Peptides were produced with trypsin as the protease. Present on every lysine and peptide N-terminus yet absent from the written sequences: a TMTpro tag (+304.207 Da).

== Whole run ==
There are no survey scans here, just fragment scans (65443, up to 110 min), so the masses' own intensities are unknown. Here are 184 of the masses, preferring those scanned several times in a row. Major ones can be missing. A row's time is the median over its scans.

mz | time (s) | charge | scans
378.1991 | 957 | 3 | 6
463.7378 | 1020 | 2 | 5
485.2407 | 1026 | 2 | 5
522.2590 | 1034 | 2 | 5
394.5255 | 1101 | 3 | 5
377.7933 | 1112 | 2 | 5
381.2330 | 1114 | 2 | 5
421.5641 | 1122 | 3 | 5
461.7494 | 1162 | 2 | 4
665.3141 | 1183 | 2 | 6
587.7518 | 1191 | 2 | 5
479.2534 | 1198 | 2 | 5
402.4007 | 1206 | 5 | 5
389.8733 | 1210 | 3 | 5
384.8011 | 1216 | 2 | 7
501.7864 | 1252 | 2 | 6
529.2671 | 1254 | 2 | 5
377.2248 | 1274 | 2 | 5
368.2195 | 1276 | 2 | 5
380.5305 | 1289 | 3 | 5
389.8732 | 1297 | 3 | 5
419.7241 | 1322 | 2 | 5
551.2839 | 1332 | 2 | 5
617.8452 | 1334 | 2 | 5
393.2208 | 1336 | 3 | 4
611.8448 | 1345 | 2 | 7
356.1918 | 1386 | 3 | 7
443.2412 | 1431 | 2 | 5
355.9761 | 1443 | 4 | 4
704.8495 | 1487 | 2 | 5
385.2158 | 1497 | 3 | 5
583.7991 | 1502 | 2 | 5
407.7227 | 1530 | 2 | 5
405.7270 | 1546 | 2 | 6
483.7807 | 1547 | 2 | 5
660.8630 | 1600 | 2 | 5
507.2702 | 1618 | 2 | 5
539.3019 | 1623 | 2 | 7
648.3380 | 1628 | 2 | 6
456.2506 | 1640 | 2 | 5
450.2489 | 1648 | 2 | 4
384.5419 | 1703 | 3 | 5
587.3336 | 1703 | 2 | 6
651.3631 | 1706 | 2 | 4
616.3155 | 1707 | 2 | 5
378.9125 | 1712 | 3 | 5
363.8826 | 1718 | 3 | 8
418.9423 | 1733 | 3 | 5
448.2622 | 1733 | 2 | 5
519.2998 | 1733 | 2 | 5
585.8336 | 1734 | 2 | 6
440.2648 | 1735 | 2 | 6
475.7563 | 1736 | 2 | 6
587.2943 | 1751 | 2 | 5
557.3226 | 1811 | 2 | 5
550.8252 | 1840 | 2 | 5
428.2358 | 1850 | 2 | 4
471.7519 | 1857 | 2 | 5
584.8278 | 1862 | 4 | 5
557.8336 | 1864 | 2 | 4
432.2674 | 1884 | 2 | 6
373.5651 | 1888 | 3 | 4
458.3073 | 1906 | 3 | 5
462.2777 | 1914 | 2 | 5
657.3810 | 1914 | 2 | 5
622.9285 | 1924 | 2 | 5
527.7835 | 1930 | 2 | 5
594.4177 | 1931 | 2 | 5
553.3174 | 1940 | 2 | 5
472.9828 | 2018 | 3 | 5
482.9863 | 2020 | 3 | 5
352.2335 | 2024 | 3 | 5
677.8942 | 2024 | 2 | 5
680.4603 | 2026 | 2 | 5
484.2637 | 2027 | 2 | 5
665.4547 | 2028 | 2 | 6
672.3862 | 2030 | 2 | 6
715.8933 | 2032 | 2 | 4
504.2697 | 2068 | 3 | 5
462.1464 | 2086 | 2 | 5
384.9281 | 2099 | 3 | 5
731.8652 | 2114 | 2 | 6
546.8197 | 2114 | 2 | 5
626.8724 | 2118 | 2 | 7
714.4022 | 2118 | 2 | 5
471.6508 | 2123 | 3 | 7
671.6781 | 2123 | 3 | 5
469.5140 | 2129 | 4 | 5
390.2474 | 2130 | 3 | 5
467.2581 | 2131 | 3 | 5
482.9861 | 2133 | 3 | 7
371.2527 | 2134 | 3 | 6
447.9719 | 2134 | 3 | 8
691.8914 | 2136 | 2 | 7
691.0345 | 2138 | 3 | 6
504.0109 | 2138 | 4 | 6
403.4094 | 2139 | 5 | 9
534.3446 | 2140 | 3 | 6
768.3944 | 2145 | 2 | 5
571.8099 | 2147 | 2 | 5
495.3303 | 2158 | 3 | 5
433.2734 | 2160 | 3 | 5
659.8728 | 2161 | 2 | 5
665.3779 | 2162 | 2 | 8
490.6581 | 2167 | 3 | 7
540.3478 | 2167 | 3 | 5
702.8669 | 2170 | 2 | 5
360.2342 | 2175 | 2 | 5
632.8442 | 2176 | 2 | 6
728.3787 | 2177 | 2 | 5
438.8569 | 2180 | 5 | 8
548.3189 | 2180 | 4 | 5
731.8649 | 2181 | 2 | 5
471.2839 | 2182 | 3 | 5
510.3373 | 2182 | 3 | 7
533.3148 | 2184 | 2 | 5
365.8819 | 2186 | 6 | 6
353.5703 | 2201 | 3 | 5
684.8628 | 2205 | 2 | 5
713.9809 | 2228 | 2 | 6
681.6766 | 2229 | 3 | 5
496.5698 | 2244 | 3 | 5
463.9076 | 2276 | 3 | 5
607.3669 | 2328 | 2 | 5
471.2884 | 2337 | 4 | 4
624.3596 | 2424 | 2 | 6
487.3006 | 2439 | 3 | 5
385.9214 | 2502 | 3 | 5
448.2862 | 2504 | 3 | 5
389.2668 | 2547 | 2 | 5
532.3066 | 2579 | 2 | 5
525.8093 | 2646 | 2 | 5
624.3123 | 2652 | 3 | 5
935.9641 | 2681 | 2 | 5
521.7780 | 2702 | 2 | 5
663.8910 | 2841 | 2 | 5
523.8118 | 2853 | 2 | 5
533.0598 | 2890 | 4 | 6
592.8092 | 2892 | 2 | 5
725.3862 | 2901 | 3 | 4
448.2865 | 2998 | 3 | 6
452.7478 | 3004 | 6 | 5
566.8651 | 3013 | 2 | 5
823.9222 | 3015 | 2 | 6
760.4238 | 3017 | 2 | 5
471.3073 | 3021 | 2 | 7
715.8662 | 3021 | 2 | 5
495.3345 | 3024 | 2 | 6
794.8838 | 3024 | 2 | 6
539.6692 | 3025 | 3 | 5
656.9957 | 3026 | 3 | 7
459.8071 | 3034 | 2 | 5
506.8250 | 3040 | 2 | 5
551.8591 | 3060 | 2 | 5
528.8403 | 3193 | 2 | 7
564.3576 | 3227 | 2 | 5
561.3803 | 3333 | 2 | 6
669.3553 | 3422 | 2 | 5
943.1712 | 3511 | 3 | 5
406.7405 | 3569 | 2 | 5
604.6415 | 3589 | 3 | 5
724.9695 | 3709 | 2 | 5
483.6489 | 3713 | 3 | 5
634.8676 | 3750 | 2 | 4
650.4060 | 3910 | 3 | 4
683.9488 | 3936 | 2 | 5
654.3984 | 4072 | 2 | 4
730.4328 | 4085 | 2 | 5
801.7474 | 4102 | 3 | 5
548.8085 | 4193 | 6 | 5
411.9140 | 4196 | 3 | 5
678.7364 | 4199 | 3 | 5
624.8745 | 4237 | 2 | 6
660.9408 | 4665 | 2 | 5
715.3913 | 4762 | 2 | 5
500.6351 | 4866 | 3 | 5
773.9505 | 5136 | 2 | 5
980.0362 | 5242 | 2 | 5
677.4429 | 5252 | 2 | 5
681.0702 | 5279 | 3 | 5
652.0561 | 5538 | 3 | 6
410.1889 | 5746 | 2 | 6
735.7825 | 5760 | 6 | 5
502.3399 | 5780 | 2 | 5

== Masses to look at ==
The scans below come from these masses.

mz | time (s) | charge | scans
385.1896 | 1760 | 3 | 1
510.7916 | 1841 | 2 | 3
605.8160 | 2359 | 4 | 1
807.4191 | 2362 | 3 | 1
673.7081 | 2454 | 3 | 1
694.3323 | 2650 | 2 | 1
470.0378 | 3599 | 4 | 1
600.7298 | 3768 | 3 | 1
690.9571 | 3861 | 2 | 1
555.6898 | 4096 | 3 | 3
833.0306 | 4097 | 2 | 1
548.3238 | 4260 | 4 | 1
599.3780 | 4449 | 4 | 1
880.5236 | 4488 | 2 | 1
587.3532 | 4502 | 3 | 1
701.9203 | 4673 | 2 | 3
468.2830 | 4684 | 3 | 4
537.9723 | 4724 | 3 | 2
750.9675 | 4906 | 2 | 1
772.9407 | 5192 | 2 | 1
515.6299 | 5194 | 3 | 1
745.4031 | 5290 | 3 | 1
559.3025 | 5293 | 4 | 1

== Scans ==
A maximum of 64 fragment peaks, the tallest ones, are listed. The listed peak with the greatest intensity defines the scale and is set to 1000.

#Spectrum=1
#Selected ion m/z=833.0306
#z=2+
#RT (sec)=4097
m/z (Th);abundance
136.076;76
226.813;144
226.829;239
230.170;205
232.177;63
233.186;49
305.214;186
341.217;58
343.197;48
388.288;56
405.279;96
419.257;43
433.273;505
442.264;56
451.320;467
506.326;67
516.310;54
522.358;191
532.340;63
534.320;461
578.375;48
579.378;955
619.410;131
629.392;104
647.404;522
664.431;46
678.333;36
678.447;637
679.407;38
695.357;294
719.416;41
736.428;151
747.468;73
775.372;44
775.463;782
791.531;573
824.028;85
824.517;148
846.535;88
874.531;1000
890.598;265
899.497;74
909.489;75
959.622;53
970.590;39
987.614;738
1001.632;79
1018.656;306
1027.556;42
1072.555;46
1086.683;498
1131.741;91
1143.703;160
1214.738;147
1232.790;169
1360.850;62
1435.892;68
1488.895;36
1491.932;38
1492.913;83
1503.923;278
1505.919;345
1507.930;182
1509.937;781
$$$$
Possible peptides: {"QTIQVIVGAK": "99%"}
Explained peaks: 874.531 (b5) | 579.378 (y3) | 775.463 (b4) | 987.614 (b6) | 678.447 (y4) | 791.531 (y5) | 647.404 (b3) | 433.273 (b1) | 1086.683 (b7) | 451.320 (y1) | 534.320 (b2) | 1018.656 (y7) | 890.598 (y6) | 522.358 (y2) | 305.214 (intact tag) | 1232.790 (y9) | 1143.703 (b8) | 824.517 (parent-NH3++) | 1214.738 (b9) | 619.410 (a3) | 629.392 (b3-H2O) | 405.279 (a1) | 1131.741 (y8) | 846.535 (a5) | 824.028 (parent-H2O++) | 1001.632 (y7-NH3) | 747.468 (a4) | 506.326 (a2) | 341.217 (internal IQV) | 442.264 (internal TIQV) | 516.310 (b2-H2O) | 959.622 (a6) | 343.197 (internal TIQ) | 970.590 (b6-NH3)

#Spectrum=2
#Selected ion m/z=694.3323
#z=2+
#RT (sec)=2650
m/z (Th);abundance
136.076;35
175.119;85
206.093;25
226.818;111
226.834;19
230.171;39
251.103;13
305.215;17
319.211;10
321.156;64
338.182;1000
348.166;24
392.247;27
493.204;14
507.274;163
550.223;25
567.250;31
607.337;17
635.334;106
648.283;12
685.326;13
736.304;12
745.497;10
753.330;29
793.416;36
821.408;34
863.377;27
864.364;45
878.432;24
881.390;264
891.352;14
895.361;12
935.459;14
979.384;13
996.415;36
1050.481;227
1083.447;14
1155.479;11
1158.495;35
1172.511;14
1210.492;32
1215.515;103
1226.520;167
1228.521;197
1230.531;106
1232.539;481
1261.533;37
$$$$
Possible peptides: {"SDQWGGDYR": "99%"}
Explained peaks: 338.182 (y2) | 881.390 (y7) | 1050.481 (b7) | 507.274 (b2) | 635.334 (b3) | 175.119 (y1) | 321.156 (y2-NH3) | 864.364 (y7-NH3) | 793.416 (a4) | 996.415 (y8) | 136.076 (imm. Y) | 821.408 (b4) | 567.250 (y5) | 753.330 (y6) | 863.377 (y7-H2O) | 392.247 (b1) | 550.223 (y5-NH3) | 878.432 (b5) | 305.215 (intact tag) | 607.337 (a3) | 493.204 (y4-NH3) | 935.459 (b6) | 685.326 (parent-H2O++) | 979.384 (y8-NH3) | 736.304 (y6-NH3)

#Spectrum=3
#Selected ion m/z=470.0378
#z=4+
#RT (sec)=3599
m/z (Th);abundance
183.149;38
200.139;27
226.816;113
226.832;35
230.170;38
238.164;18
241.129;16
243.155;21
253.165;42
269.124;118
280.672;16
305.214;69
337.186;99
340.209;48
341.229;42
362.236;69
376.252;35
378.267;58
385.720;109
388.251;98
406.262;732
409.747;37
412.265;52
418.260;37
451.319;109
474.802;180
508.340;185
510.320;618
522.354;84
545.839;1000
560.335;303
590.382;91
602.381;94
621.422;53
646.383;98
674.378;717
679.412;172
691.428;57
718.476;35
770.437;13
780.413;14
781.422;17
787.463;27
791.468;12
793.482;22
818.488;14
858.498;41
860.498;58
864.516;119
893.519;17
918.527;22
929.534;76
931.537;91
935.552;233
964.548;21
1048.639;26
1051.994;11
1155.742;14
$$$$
Possible peptides: {"TPGNIAAIRPMK": "99%"}
Explained peaks: 545.839 (y7++) | 406.262 (b1) | 674.378 (b4) | 510.320 (y6++) | 560.335 (b3) | 474.802 (y5++) | 679.412 (y3) | 269.124 (internal PGN) | 451.319 (y1) | 646.383 (a4) | 602.381 (y8++) | 929.534 (b7) | 305.214 (intact tag) | 378.267 (a1) | 412.265 (internal AAIR) | 340.209 (y3++) | 341.229 (internal AIR) | 858.498 (b6) | 418.260 (y4++) | 409.747 (y4-NH3++) | 787.463 (b5) | 818.488 (y4-NH3) | 770.437 (b5-NH3)
Likely co-fragmented peptide: TLATPIGK/3 at m/z 470.31, with 508.340 (y2) | 590.382 (b3) | 621.422 (y3) | 691.428 (b4) | 718.476 (y4)

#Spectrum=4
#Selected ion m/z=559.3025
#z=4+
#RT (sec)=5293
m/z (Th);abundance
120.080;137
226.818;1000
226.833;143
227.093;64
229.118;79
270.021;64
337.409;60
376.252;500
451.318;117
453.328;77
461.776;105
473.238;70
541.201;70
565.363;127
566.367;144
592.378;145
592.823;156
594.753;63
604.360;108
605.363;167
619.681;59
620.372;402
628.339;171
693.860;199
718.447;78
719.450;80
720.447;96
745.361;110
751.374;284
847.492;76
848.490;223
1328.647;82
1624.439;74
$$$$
Possible peptides: {"APFLDMAFDEWRK": "99%"}
Explained peaks: 376.252 (b1) | 620.372 (b3) | 751.374 (y9++) | 848.490 (b5) | 693.860 (y8++) | 628.339 (y7++) | 592.823 (y6++) | 592.378 (a3) | 120.080 (imm. F) | 451.318 (y1) | 461.776 (y4++) | 229.118 (internal LD) | 473.238 (internal PFLD)

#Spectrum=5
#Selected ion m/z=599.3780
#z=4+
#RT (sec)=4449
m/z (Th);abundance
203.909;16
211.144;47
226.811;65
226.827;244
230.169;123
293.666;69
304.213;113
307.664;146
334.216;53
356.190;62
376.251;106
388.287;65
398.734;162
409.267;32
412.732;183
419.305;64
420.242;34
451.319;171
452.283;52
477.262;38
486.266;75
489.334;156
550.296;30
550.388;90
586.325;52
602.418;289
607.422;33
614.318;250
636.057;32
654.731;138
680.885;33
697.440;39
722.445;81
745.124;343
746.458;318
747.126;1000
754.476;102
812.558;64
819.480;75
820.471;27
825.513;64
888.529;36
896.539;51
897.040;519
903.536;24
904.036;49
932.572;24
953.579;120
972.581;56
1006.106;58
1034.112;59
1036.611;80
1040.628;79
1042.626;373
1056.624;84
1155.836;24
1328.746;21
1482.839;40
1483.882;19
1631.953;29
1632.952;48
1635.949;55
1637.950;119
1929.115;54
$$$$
Possible peptides: {"ALLPLVEEKADRK": "99%"}
Explained peaks: 897.040 (y10++) | 602.418 (b3) | 451.319 (y1) | 489.334 (b2) | 953.579 (y11++) | 304.213 (y2++) | 376.251 (b1) | 722.445 (y3) | 812.558 (b5) | 972.581 (b12++) | 452.283 (y6+++) | 888.529 (y10-NH3++) | 607.422 (y2) | 636.057 (y11+++) | 409.267 (y5+++) | 1483.882 (y7)

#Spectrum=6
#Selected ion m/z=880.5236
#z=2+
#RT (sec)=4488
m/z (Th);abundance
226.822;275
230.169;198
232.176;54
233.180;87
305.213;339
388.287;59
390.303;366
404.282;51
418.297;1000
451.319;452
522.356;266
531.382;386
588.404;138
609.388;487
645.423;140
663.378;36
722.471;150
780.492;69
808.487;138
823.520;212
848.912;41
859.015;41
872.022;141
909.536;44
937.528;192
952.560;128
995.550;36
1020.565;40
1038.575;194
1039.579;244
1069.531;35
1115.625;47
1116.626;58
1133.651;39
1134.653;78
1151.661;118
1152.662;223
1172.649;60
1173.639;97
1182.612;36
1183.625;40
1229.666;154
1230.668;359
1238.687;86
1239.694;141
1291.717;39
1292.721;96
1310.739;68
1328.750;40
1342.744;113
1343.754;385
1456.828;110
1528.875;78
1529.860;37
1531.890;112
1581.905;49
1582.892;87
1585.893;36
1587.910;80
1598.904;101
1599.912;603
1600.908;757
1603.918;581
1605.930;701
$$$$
Possible peptides: {"ILGGYETLSAK": "99%"}
Explained peaks: 418.297 (b1) | 609.388 (y3) | 451.319 (y1) | 531.382 (b2) | 390.303 (a1) | 305.213 (intact tag) | 522.356 (y2) | 1039.579 (b7 13C) | 823.520 (y5) | 1038.575 (b7) | 937.528 (b6) | 1229.666 (y9) | 722.471 (y4) | 645.423 (b4) | 588.404 (b3) | 808.487 (b5) | 952.560 (y6) | 1151.661 (b8) | 1342.744 (y10) | 1238.687 (b9) | 780.492 (a5) | 1172.649 (y8) | 1116.626 (y7 13C) | 1115.625 (y7) | 909.536 (a6) | 1020.565 (b7-H2O) | 1133.651 (b8-H2O) | 1291.717 (b10-H2O)

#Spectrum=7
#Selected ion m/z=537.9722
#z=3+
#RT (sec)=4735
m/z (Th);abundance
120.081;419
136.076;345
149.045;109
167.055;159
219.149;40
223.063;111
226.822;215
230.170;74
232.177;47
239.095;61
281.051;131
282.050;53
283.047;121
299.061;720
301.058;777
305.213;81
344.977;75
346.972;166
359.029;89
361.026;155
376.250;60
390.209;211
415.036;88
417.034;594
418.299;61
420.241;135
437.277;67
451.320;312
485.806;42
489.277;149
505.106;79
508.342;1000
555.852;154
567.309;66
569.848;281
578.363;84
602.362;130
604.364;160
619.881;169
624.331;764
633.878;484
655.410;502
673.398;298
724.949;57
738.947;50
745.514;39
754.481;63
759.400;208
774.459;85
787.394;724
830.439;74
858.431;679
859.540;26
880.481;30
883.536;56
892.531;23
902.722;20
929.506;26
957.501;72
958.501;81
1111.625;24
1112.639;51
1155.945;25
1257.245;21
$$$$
Possible peptides: {"DFGYAVFGK": "99%"}
Explained peaks: 508.342 (y2) | 624.331 (b3) | 787.394 (b4) | 858.431 (b5) | 655.410 (y3) | 120.081 (imm. F) | 136.076 (imm. Y) | 451.320 (y1) | 759.400 (a4) | 420.241 (b1) | 305.213 (intact tag) | 958.501 (b6 13C) | 830.439 (a5) | 957.501 (b6) | 567.309 (b2) | 754.481 (y4) | 929.506 (a6)
Likely co-fragmented peptide: ALDIRPPAQPLALVSGAR/4 at m/z 538.08, with 390.209 (y4) | 489.277 (y5) | 602.362 (y6) | 604.364 (b3) | 673.398 (y7) | 883.536 (y9)

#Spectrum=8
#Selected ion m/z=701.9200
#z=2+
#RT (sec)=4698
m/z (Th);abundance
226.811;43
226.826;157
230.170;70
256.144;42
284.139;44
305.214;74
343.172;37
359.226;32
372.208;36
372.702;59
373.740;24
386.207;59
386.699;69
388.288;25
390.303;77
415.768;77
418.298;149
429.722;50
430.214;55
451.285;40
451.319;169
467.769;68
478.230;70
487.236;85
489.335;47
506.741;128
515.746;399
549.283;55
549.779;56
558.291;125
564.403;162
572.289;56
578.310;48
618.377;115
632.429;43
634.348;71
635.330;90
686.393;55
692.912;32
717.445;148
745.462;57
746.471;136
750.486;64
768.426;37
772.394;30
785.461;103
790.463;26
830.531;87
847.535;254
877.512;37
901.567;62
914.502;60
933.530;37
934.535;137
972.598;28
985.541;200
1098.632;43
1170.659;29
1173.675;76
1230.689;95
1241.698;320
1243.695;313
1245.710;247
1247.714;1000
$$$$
Possible peptides: {"LAEVLAAANAR": "99%"}
Explained peaks: 985.541 (y10) | 418.298 (b1) | 717.445 (b4) | 618.377 (b3) | 785.461 (y8) | 830.531 (b5) | 390.303 (a1) | 305.214 (intact tag) | 901.567 (b6) | 914.502 (y9) | 686.393 (y7) | 489.335 (b2) | 343.172 (y3-NH3) | 692.912 (parent-H2O++) | 972.598 (b7)

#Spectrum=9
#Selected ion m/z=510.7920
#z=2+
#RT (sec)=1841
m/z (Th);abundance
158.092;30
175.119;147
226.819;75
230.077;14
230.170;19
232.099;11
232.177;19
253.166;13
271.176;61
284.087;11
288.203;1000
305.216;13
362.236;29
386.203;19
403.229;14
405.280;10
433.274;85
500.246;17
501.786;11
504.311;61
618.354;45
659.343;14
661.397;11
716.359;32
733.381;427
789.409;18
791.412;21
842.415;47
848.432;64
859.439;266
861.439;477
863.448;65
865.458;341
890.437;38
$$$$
Possible peptides: {"GAANDLR": "99%"}
Explained peaks: 288.203 (y2) | 733.381 (b5) | 175.119 (y1) | 433.274 (b2) | 271.176 (y2-NH3) | 504.311 (b3) | 618.354 (b4) | 716.359 (b5-NH3) | 158.092 (y1-NH3) | 362.236 (b1) | 386.203 (y3-NH3) | 500.246 (y4-NH3) | 659.343 (y6) | 230.077 (internal ND) | 403.229 (y3) | 305.216 (intact tag) | 501.786 (parent-H2O++) | 405.280 (a2)

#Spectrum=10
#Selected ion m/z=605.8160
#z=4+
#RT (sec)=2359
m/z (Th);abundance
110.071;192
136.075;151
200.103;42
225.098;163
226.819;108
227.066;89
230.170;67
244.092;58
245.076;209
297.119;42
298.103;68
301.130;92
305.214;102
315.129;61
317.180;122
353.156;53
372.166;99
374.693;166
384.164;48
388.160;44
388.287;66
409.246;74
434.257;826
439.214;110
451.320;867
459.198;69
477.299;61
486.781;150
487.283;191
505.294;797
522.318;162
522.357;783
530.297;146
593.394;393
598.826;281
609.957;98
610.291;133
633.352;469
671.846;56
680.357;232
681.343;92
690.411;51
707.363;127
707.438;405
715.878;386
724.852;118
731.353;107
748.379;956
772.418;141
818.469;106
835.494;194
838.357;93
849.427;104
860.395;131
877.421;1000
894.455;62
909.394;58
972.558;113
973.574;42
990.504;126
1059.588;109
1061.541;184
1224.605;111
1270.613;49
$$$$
Possible peptides: {"EAQDELAYHSHQNAAK": "99%"}
Explained peaks: 877.421 (b5) | 748.379 (b4) | 451.320 (y1) | 434.257 (b1) | 505.294 (b2) | 522.357 (y2) | 633.352 (b3) | 707.438 (y4) | 593.394 (y3) | 715.878 (y10++) | 598.826 (y8++) | 680.357 (y9++) | 245.076 (internal DE) | 835.494 (y5) | 110.071 (imm. H) | 487.283 (b2-H2O) | 1061.541 (b7) | 225.098 (internal HS) | 136.075 (imm. Y) | 486.781 (y6++) | 530.297 (y7++) | 772.418 (y11++) | 610.291 (b13+++ 13C) | 860.395 (b5-NH3) | 707.363 (y10-NH3++) | 990.504 (b6) | 724.852 (b10++) | 972.558 (y6) | 1224.605 (b8) | 1059.588 (y7) | 731.353 (b4-NH3) | 818.469 (y5-NH3) | 849.427 (a5) | 305.214 (intact tag) | 372.166 (internal AYH) | 609.957 (b13+++) | 301.130 (internal YH) | 227.066 (internal DE-H2O) | 459.198 (internal AYHS) | 894.455 (y13++) | 477.299 (a2) | 315.129 (internal AQD) | 244.092 (internal QD) | 671.846 (y9-NH3++) | 353.156 (internal SHQ) | 690.411 (y4-NH3) | 388.160 (internal YHS) | 200.103 (internal AQ)

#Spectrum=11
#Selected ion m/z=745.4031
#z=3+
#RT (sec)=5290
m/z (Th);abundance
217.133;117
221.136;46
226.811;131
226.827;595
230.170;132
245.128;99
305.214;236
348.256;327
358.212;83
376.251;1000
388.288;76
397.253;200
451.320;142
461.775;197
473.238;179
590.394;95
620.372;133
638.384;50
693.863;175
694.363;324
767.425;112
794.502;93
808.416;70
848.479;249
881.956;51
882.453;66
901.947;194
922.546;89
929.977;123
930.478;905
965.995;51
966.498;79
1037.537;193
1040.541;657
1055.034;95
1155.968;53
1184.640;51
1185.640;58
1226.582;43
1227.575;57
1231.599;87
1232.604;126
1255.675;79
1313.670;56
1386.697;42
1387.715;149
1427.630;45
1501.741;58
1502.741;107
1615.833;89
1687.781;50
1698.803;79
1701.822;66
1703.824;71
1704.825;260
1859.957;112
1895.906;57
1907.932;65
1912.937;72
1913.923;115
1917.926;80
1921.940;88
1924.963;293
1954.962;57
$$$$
Same neutral mass as scan 4, at another charge and at about the same time. Shared peaks include that scan's b1, b3, b5, y1, y4++ and y8++.
Possible peptides: {"APFLDMAFDEWRK": "99%"}
Explained peaks: 376.251 (b1) | 348.256 (a1) | 848.479 (b5) | 305.214 (intact tag) | 397.253 (y3++) | 461.775 (y4++) | 473.238 (internal PFLD) | 693.863 (y8++) | 451.320 (y1) | 620.372 (b3) | 929.977 (y12++) | 590.394 (y2-NH3) | 922.546 (y4) | 358.212 (internal PFL) | 1255.675 (y7) | 1185.640 (y6 13C) | 1501.741 (y9) | 1184.640 (y6)

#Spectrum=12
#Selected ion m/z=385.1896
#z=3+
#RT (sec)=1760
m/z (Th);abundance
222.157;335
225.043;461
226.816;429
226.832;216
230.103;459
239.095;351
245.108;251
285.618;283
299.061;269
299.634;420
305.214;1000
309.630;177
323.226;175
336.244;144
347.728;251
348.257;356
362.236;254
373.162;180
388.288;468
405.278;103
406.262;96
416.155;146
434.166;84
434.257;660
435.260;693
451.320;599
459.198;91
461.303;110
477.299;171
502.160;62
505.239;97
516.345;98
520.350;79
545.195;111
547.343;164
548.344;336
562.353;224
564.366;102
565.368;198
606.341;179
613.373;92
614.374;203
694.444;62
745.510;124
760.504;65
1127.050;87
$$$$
Possible peptides: no peptide assigned

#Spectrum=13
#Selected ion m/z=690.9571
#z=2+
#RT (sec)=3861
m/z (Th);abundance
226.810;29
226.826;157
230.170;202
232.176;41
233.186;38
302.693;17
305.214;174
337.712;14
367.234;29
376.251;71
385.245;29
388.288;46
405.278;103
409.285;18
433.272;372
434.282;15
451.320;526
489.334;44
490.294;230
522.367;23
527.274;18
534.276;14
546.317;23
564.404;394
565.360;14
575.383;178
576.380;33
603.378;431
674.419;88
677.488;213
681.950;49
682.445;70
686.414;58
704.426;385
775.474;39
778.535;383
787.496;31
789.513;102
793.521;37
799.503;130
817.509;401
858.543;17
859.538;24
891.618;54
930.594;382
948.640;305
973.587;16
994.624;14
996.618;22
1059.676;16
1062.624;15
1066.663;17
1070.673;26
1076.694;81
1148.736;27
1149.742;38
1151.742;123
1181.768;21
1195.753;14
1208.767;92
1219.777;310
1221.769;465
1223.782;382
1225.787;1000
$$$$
Possible peptides: {"QGITIIK": "95%"}
Explained peaks: 451.320 (y1) | 603.378 (b3) | 817.509 (b5) | 564.404 (y2) | 704.426 (b4) | 778.535 (y4) | 930.594 (b6) | 433.272 (b1) | 948.640 (y6) | 490.294 (b2) | 677.488 (y3) | 575.383 (a3) | 305.214 (intact tag) | 799.503 (b5-H2O) | 405.278 (a1) | 789.513 (a5) | 682.445 (parent-NH3++) | 686.414 (b4-H2O) | 891.618 (y5) | 681.950 (parent-H2O++) | 385.245 (internal GITI)

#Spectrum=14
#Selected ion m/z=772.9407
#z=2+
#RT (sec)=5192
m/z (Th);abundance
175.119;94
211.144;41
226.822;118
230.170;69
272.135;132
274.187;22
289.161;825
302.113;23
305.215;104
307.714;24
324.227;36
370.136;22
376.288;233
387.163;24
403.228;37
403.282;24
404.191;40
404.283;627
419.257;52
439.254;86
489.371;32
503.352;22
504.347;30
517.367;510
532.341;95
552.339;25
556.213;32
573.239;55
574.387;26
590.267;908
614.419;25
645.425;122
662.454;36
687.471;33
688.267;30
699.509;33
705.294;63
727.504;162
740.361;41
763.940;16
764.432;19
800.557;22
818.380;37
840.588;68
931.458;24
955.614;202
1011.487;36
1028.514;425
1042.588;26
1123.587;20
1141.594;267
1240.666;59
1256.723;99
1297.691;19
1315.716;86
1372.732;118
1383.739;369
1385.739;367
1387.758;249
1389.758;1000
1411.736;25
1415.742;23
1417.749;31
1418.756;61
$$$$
Possible peptides: {"VLPIIDWDNR": "99%"}
Explained peaks: 590.267 (y4) | 289.161 (y2) | 404.283 (b1) | 517.367 (b2) | 1028.514 (y8) | 1141.594 (y9) | 376.288 (a1) | 955.614 (b6) | 727.504 (b4) | 272.135 (y2-NH3) | 305.215 (intact tag) | 1256.723 (b8) | 175.119 (y1) | 439.254 (internal PIID) | 840.588 (b5) | 705.294 (y5) | 573.239 (y4-NH3) | 211.144 (internal LP) | 740.361 (internal PIIDWD) | 404.191 (y3) | 818.380 (y6) | 1011.487 (y8-NH3) | 324.227 (internal LPI) | 699.509 (a4) | 489.371 (a2) | 688.267 (y5-NH3) | 614.419 (b3) | 931.458 (y7) | 387.163 (y3-NH3) | 302.113 (internal DW) | 1123.587 (y9-H2O) | 764.432 (parent-NH3++) | 763.940 (parent-H2O++)

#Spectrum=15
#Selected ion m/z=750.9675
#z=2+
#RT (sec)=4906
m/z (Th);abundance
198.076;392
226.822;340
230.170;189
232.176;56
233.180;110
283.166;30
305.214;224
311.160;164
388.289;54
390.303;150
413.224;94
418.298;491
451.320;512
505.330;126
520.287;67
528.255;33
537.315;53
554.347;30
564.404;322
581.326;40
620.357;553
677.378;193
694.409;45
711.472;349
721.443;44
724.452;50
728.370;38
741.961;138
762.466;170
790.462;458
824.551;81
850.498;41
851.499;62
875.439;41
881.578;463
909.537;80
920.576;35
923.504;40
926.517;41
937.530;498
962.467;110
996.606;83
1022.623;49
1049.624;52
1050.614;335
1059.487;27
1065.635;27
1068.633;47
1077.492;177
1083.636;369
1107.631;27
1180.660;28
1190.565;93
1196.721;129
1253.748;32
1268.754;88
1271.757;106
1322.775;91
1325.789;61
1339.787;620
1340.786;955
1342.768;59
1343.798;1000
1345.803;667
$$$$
Possible peptides: {"LSDGLFLK": "99%"}
Explained peaks: 620.357 (b3) | 451.320 (y1) | 937.530 (b6) | 418.298 (b1) | 881.578 (y5) | 790.462 (b5) | 1083.636 (y7) | 711.472 (y3) | 1050.614 (b7) | 564.404 (y2) | 305.214 (intact tag) | 677.378 (b4) | 762.466 (a5) | 390.303 (a1) | 741.961 (parent-H2O++) | 505.330 (b2) | 996.606 (y6) | 824.551 (y4) | 909.537 (a6) | 1022.623 (a7) | 1065.635 (y7-H2O)

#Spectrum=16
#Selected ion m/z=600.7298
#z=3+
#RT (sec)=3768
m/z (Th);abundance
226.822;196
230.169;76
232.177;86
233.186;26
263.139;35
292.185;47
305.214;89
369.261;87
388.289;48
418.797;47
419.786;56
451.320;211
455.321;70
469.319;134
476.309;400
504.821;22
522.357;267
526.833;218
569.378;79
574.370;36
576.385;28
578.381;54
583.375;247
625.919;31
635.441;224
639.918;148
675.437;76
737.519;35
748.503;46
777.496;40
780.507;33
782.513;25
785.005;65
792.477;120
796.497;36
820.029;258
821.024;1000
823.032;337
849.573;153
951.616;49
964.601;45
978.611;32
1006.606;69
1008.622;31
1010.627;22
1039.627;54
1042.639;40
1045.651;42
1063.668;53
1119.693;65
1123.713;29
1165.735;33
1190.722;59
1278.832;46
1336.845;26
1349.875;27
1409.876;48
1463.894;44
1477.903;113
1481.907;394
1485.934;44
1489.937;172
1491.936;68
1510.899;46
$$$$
Possible peptides: {"KVDTILAK": "99%"}
Explained peaks: 476.309 (b3++) | 522.357 (y2) | 583.375 (b5++) | 635.441 (y3) | 526.833 (b4++) | 451.320 (y1) | 849.573 (y5) | 639.918 (b6++) | 305.214 (intact tag) | 369.261 (b1++) | 675.437 (b7++) | 1063.668 (y7) | 951.616 (b3) | 418.797 (b2++) | 1278.832 (b6) | 964.601 (y6) | 1045.651 (y7-H2O) | 574.370 (b5-H2O++) | 737.519 (b1) | 1165.735 (b5) | 1349.875 (b7)

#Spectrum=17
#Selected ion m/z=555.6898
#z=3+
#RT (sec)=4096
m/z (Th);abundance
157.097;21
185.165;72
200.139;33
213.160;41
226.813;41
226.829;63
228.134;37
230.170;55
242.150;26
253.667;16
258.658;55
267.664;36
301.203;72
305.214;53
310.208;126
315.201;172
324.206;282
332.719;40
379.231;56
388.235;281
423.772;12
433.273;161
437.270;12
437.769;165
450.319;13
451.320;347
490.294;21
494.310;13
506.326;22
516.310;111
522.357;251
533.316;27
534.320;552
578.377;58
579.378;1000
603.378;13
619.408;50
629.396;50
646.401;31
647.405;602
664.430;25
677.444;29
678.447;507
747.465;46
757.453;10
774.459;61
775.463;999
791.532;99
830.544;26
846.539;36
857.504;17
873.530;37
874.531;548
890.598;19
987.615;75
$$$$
Same neutral mass as scan 1, in a different charge state and at about the same time. Recurring here: that scan's b5, b6, y1, y2, y3, y4, y5 and y6.
Possible peptides: {"QTIQVIVGAK": "99%"}
Explained peaks: 579.378 (y3) | 775.463 (b4) | 647.405 (b3) | 534.320 (b2) | 874.531 (b5) | 678.447 (y4) | 451.320 (y1) | 522.357 (y2) | 433.273 (b1) | 516.310 (b2-H2O) | 791.532 (y5) | 987.615 (b6) | 185.165 (internal VI-CO) | 305.214 (intact tag) | 619.408 (a3) | 629.396 (b3-H2O) | 747.465 (a4) | 213.160 (internal VI) | 228.134 (internal QV) | 846.539 (a5) | 200.139 (internal QV-CO) | 242.150 (internal IQ) | 506.326 (a2) | 157.097 (internal VG) | 890.598 (y6) | 857.504 (b5-NH3) | 757.453 (b4-H2O)

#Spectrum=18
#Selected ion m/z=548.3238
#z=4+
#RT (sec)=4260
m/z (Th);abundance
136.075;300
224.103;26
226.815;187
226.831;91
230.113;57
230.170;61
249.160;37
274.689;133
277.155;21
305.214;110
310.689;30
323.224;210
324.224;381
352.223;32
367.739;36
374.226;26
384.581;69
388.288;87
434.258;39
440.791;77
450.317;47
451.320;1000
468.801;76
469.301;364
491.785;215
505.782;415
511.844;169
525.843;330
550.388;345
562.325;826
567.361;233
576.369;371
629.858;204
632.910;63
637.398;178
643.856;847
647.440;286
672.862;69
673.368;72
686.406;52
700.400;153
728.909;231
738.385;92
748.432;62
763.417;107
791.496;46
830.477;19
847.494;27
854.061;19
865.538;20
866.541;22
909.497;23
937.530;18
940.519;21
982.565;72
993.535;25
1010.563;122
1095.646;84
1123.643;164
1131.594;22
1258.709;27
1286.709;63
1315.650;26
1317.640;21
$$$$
Possible peptides: {"RLESGYLYLGSPVK": "99%"}
Explained peaks: 451.320 (y1) | 643.856 (b8++) | 562.325 (b7++) | 505.782 (b6++) | 324.224 (y3++) | 550.388 (y2) | 136.075 (imm. Y) | 647.440 (y3) | 728.909 (b10++) | 1123.643 (b7) | 700.400 (b9++) | 1010.563 (b6) | 305.214 (intact tag) | 763.417 (b11-H2O++) | 1095.646 (parent++) | 982.565 (a6) | 1286.709 (b8) | 791.496 (y5) | 249.160 (internal YL-CO) | 367.739 (y4++) | 352.223 (b3++) | 1258.709 (a8) | 847.494 (b5) | 993.535 (b6-NH3) | 277.155 (internal YL)

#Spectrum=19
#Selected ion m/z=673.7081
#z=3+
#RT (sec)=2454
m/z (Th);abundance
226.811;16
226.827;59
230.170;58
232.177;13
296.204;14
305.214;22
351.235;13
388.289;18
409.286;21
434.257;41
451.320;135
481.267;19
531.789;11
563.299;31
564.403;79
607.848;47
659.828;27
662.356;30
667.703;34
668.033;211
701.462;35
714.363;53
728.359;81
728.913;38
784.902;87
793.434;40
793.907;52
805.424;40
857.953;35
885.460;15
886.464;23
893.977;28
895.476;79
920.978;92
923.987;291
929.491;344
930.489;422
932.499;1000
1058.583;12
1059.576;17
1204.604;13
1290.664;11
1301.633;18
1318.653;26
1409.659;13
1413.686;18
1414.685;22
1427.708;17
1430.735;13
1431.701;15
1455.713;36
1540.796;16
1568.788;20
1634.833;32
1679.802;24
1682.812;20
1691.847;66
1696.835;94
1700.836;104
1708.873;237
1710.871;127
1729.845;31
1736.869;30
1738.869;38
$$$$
Possible peptides: {"EELERENNHLK": "99%"}
Explained peaks: 668.033 (parent-NH3+++) | 451.320 (y1) | 784.902 (b10++) | 728.359 (b9++) | 564.403 (y2) | 607.848 (y7++) | 434.257 (b1) | 793.434 (y10++) | 805.424 (b4) | 728.913 (y9++) | 1455.713 (b9) | 701.462 (y3) | 667.703 (parent-H2O+++) | 563.299 (b2) | 659.828 (b8++) | 1318.653 (b8) | 305.214 (intact tag) | 1568.788 (b10) | 481.267 (b5++) | 1301.633 (b8-NH3) | 1540.796 (a10) | 1204.604 (b7) | 351.235 (y3++) | 1058.583 (y6) | 1290.664 (a8)

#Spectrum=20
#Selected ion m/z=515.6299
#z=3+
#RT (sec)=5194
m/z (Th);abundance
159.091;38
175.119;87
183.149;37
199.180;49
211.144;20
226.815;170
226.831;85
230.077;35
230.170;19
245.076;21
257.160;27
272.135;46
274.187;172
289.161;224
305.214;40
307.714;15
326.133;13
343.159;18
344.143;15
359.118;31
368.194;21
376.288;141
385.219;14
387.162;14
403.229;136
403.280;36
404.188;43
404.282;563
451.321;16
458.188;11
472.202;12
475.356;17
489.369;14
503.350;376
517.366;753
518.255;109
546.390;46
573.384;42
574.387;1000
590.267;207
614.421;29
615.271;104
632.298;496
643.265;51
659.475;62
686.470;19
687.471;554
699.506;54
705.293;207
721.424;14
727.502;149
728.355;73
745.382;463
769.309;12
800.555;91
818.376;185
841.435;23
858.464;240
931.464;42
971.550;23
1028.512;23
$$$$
Same neutral mass as scan 14, at another charge and at about the same time. Recurring here: that scan's y1, y2, y3, y4, y5, y6, y7 and y8.
Possible peptides: {"VLPIIDWDNR": "99%"}
Explained peaks: 517.366 (b2) | 404.282 (b1) | 289.161 (y2) | 590.267 (y4) | 705.293 (y5) | 818.376 (y6) | 727.502 (b4) | 376.288 (a1) | 175.119 (y1) | 699.506 (a4) | 272.135 (y2-NH3) | 404.188 (y3) | 931.464 (y7) | 305.214 (intact tag) | 159.091 (imm. W) | 614.421 (b3) | 1028.512 (y8) | 344.143 (y5-H2O++) | 489.369 (a2) | 387.162 (y3-NH3)
Likely co-fragmented peptide: VVAILLNDEVR/3 at m/z 515.65, with 274.187 (y2) | 403.229 (y3) | 503.350 (b2) | 518.255 (y4) | 574.387 (b3) | 632.298 (y5) | 687.471 (b4) | 745.382 (y6) | 800.555 (b5) | 858.464 (y7) | 971.550 (y8)

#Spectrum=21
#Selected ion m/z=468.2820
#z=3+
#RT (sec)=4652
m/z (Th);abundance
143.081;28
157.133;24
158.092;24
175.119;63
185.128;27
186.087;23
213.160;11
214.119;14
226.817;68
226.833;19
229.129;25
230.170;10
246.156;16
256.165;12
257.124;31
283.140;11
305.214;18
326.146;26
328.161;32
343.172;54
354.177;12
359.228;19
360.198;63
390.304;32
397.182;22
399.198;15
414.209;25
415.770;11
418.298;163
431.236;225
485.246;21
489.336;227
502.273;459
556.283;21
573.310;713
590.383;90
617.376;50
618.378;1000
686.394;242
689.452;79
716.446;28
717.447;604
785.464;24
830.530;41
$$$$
The same neutral mass as scan 8, at another charge. Recurring here: scan 8's b1, b2, b3, b4, b5, y7 and y8.
Possible peptides: {"LAEVLAAANAR": "99%"}
Explained peaks: 618.378 (b3) | 573.310 (y6) | 717.447 (b4) | 502.273 (y5) | 686.394 (y7) | 489.336 (b2) | 431.236 (y4) | 418.298 (b1) | 590.383 (a3) | 689.452 (a4) | 360.198 (y3) | 175.119 (y1) | 343.172 (y3-NH3) | 830.530 (b5) | 328.161 (internal AAAN) | 390.304 (a1) | 257.124 (internal AAN) | 143.081 (internal AA) | 185.128 (internal LA) | 414.209 (y4-NH3) | 229.129 (y2-NH3) | 157.133 (internal LA-CO) | 158.092 (y1-NH3) | 785.464 (y8) | 186.087 (internal AN) | 556.283 (y6-NH3) | 485.246 (y5-NH3) | 305.214 (intact tag) | 246.156 (y2) | 214.119 (internal AAA) | 256.165 (internal LAA) | 213.160 (internal VL)

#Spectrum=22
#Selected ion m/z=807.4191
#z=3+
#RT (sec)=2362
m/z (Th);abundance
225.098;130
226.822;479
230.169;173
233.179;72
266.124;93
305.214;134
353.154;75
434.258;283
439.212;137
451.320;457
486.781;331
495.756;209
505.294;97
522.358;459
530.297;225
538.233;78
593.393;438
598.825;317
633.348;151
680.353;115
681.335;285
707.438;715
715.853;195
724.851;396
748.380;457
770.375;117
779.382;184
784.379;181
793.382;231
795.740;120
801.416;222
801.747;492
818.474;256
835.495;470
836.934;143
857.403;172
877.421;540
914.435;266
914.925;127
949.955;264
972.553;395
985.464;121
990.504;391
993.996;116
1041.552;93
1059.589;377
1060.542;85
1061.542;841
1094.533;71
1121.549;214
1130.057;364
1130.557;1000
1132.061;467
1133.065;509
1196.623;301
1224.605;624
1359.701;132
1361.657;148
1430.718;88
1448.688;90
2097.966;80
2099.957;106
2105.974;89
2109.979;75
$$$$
The same neutral mass as scan 10, in a different charge state and at about the same time. Shared peaks include scan 10's y4, y5, y6, y6++, y7, y7++, y8++ and y9++.
Possible peptides: {"EAQDELAYHSHQNAAK": "99%"}
Explained peaks: 1061.542 (b7) | 707.438 (y4) | 1224.605 (b8) | 877.421 (b5) | 801.747 (parent-NH3+++) | 835.495 (y5) | 522.358 (y2) | 451.320 (y1) | 748.380 (b4) | 593.393 (y3) | 724.851 (b10++) | 972.553 (y6) | 990.504 (b6) | 1059.589 (y7) | 486.781 (y6++) | 598.825 (y8++) | 681.335 (b9++) | 434.258 (b1) | 914.435 (b13++) | 949.955 (b14++) | 818.474 (y5-NH3) | 793.382 (b11++) | 530.297 (y7++) | 801.416 (parent-H2O+++) | 715.853 (b10-H2O++) | 784.379 (b11-H2O++) | 857.403 (b12++) | 633.348 (b3) | 1361.657 (b9) | 836.934 (y12++) | 305.214 (intact tag) | 1359.701 (y9) | 225.098 (internal HS) | 985.464 (b15++) | 993.996 (y15++) | 680.353 (y9++) | 505.294 (b2) | 266.124 (internal HQ) | 1448.688 (b10) | 353.154 (internal SHQ)

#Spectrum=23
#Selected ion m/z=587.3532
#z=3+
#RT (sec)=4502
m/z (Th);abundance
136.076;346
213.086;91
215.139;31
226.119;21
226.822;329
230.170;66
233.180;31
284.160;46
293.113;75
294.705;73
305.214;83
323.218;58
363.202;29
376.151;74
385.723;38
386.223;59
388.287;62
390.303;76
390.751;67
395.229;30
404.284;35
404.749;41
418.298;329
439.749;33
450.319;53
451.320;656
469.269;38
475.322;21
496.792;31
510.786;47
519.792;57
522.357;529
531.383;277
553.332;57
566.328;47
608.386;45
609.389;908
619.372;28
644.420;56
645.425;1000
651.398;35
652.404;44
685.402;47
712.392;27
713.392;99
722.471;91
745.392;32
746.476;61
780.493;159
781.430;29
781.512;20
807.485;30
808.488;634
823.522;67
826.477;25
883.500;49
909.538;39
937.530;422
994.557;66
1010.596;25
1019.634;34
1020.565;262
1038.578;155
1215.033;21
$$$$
The same neutral mass as scan 6, at another charge and at about the same time. Recurring here: that scan's b5, b6, b7, y1, y2, y3, y4 and y5.
Possible peptides: {"ILGGYETLSAK": "99%"}
Explained peaks: 645.425 (b4) | 609.389 (y3) | 451.320 (y1) | 808.488 (b5) | 522.357 (y2) | 937.530 (b6) | 136.076 (imm. Y) | 418.298 (b1) | 531.383 (b2) | 1020.565 (b7-H2O) | 780.493 (a5) | 1038.578 (b7) | 722.471 (y4) | 305.214 (intact tag) | 390.303 (a1) | 293.113 (internal YE) | 823.522 (y5) | 909.538 (a6) | 215.139 (internal TL)

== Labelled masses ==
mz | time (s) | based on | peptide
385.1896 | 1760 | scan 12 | unassigned
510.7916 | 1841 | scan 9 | GAANDLR
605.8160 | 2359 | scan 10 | EAQDELAYHSHQNAAK
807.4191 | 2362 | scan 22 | EAQDELAYHSHQNAAK
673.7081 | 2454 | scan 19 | EELERENNHLK
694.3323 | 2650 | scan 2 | SDQWGGDYR
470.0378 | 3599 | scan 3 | TPGNIAAIRPMK
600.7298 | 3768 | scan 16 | KVDTILAK
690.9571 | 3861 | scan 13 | QGITIIK
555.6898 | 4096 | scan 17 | QTIQVIVGAK
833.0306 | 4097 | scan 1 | QTIQVIVGAK
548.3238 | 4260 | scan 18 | RLESGYLYLGSPVK
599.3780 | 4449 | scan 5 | ALLPLVEEKADRK
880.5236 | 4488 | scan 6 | ILGGYETLSAK
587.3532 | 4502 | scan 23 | ILGGYETLSAK
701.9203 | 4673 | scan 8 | LAEVLAAANAR
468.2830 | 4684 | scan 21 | LAEVLAAANAR
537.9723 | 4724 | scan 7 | DFGYAVFGK
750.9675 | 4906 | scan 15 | LSDGLFLK
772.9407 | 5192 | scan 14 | VLPIIDWDNR
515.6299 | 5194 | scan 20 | VLPIIDWDNR
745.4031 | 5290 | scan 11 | APFLDMAFDEWRK
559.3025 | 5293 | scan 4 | APFLDMAFDEWRK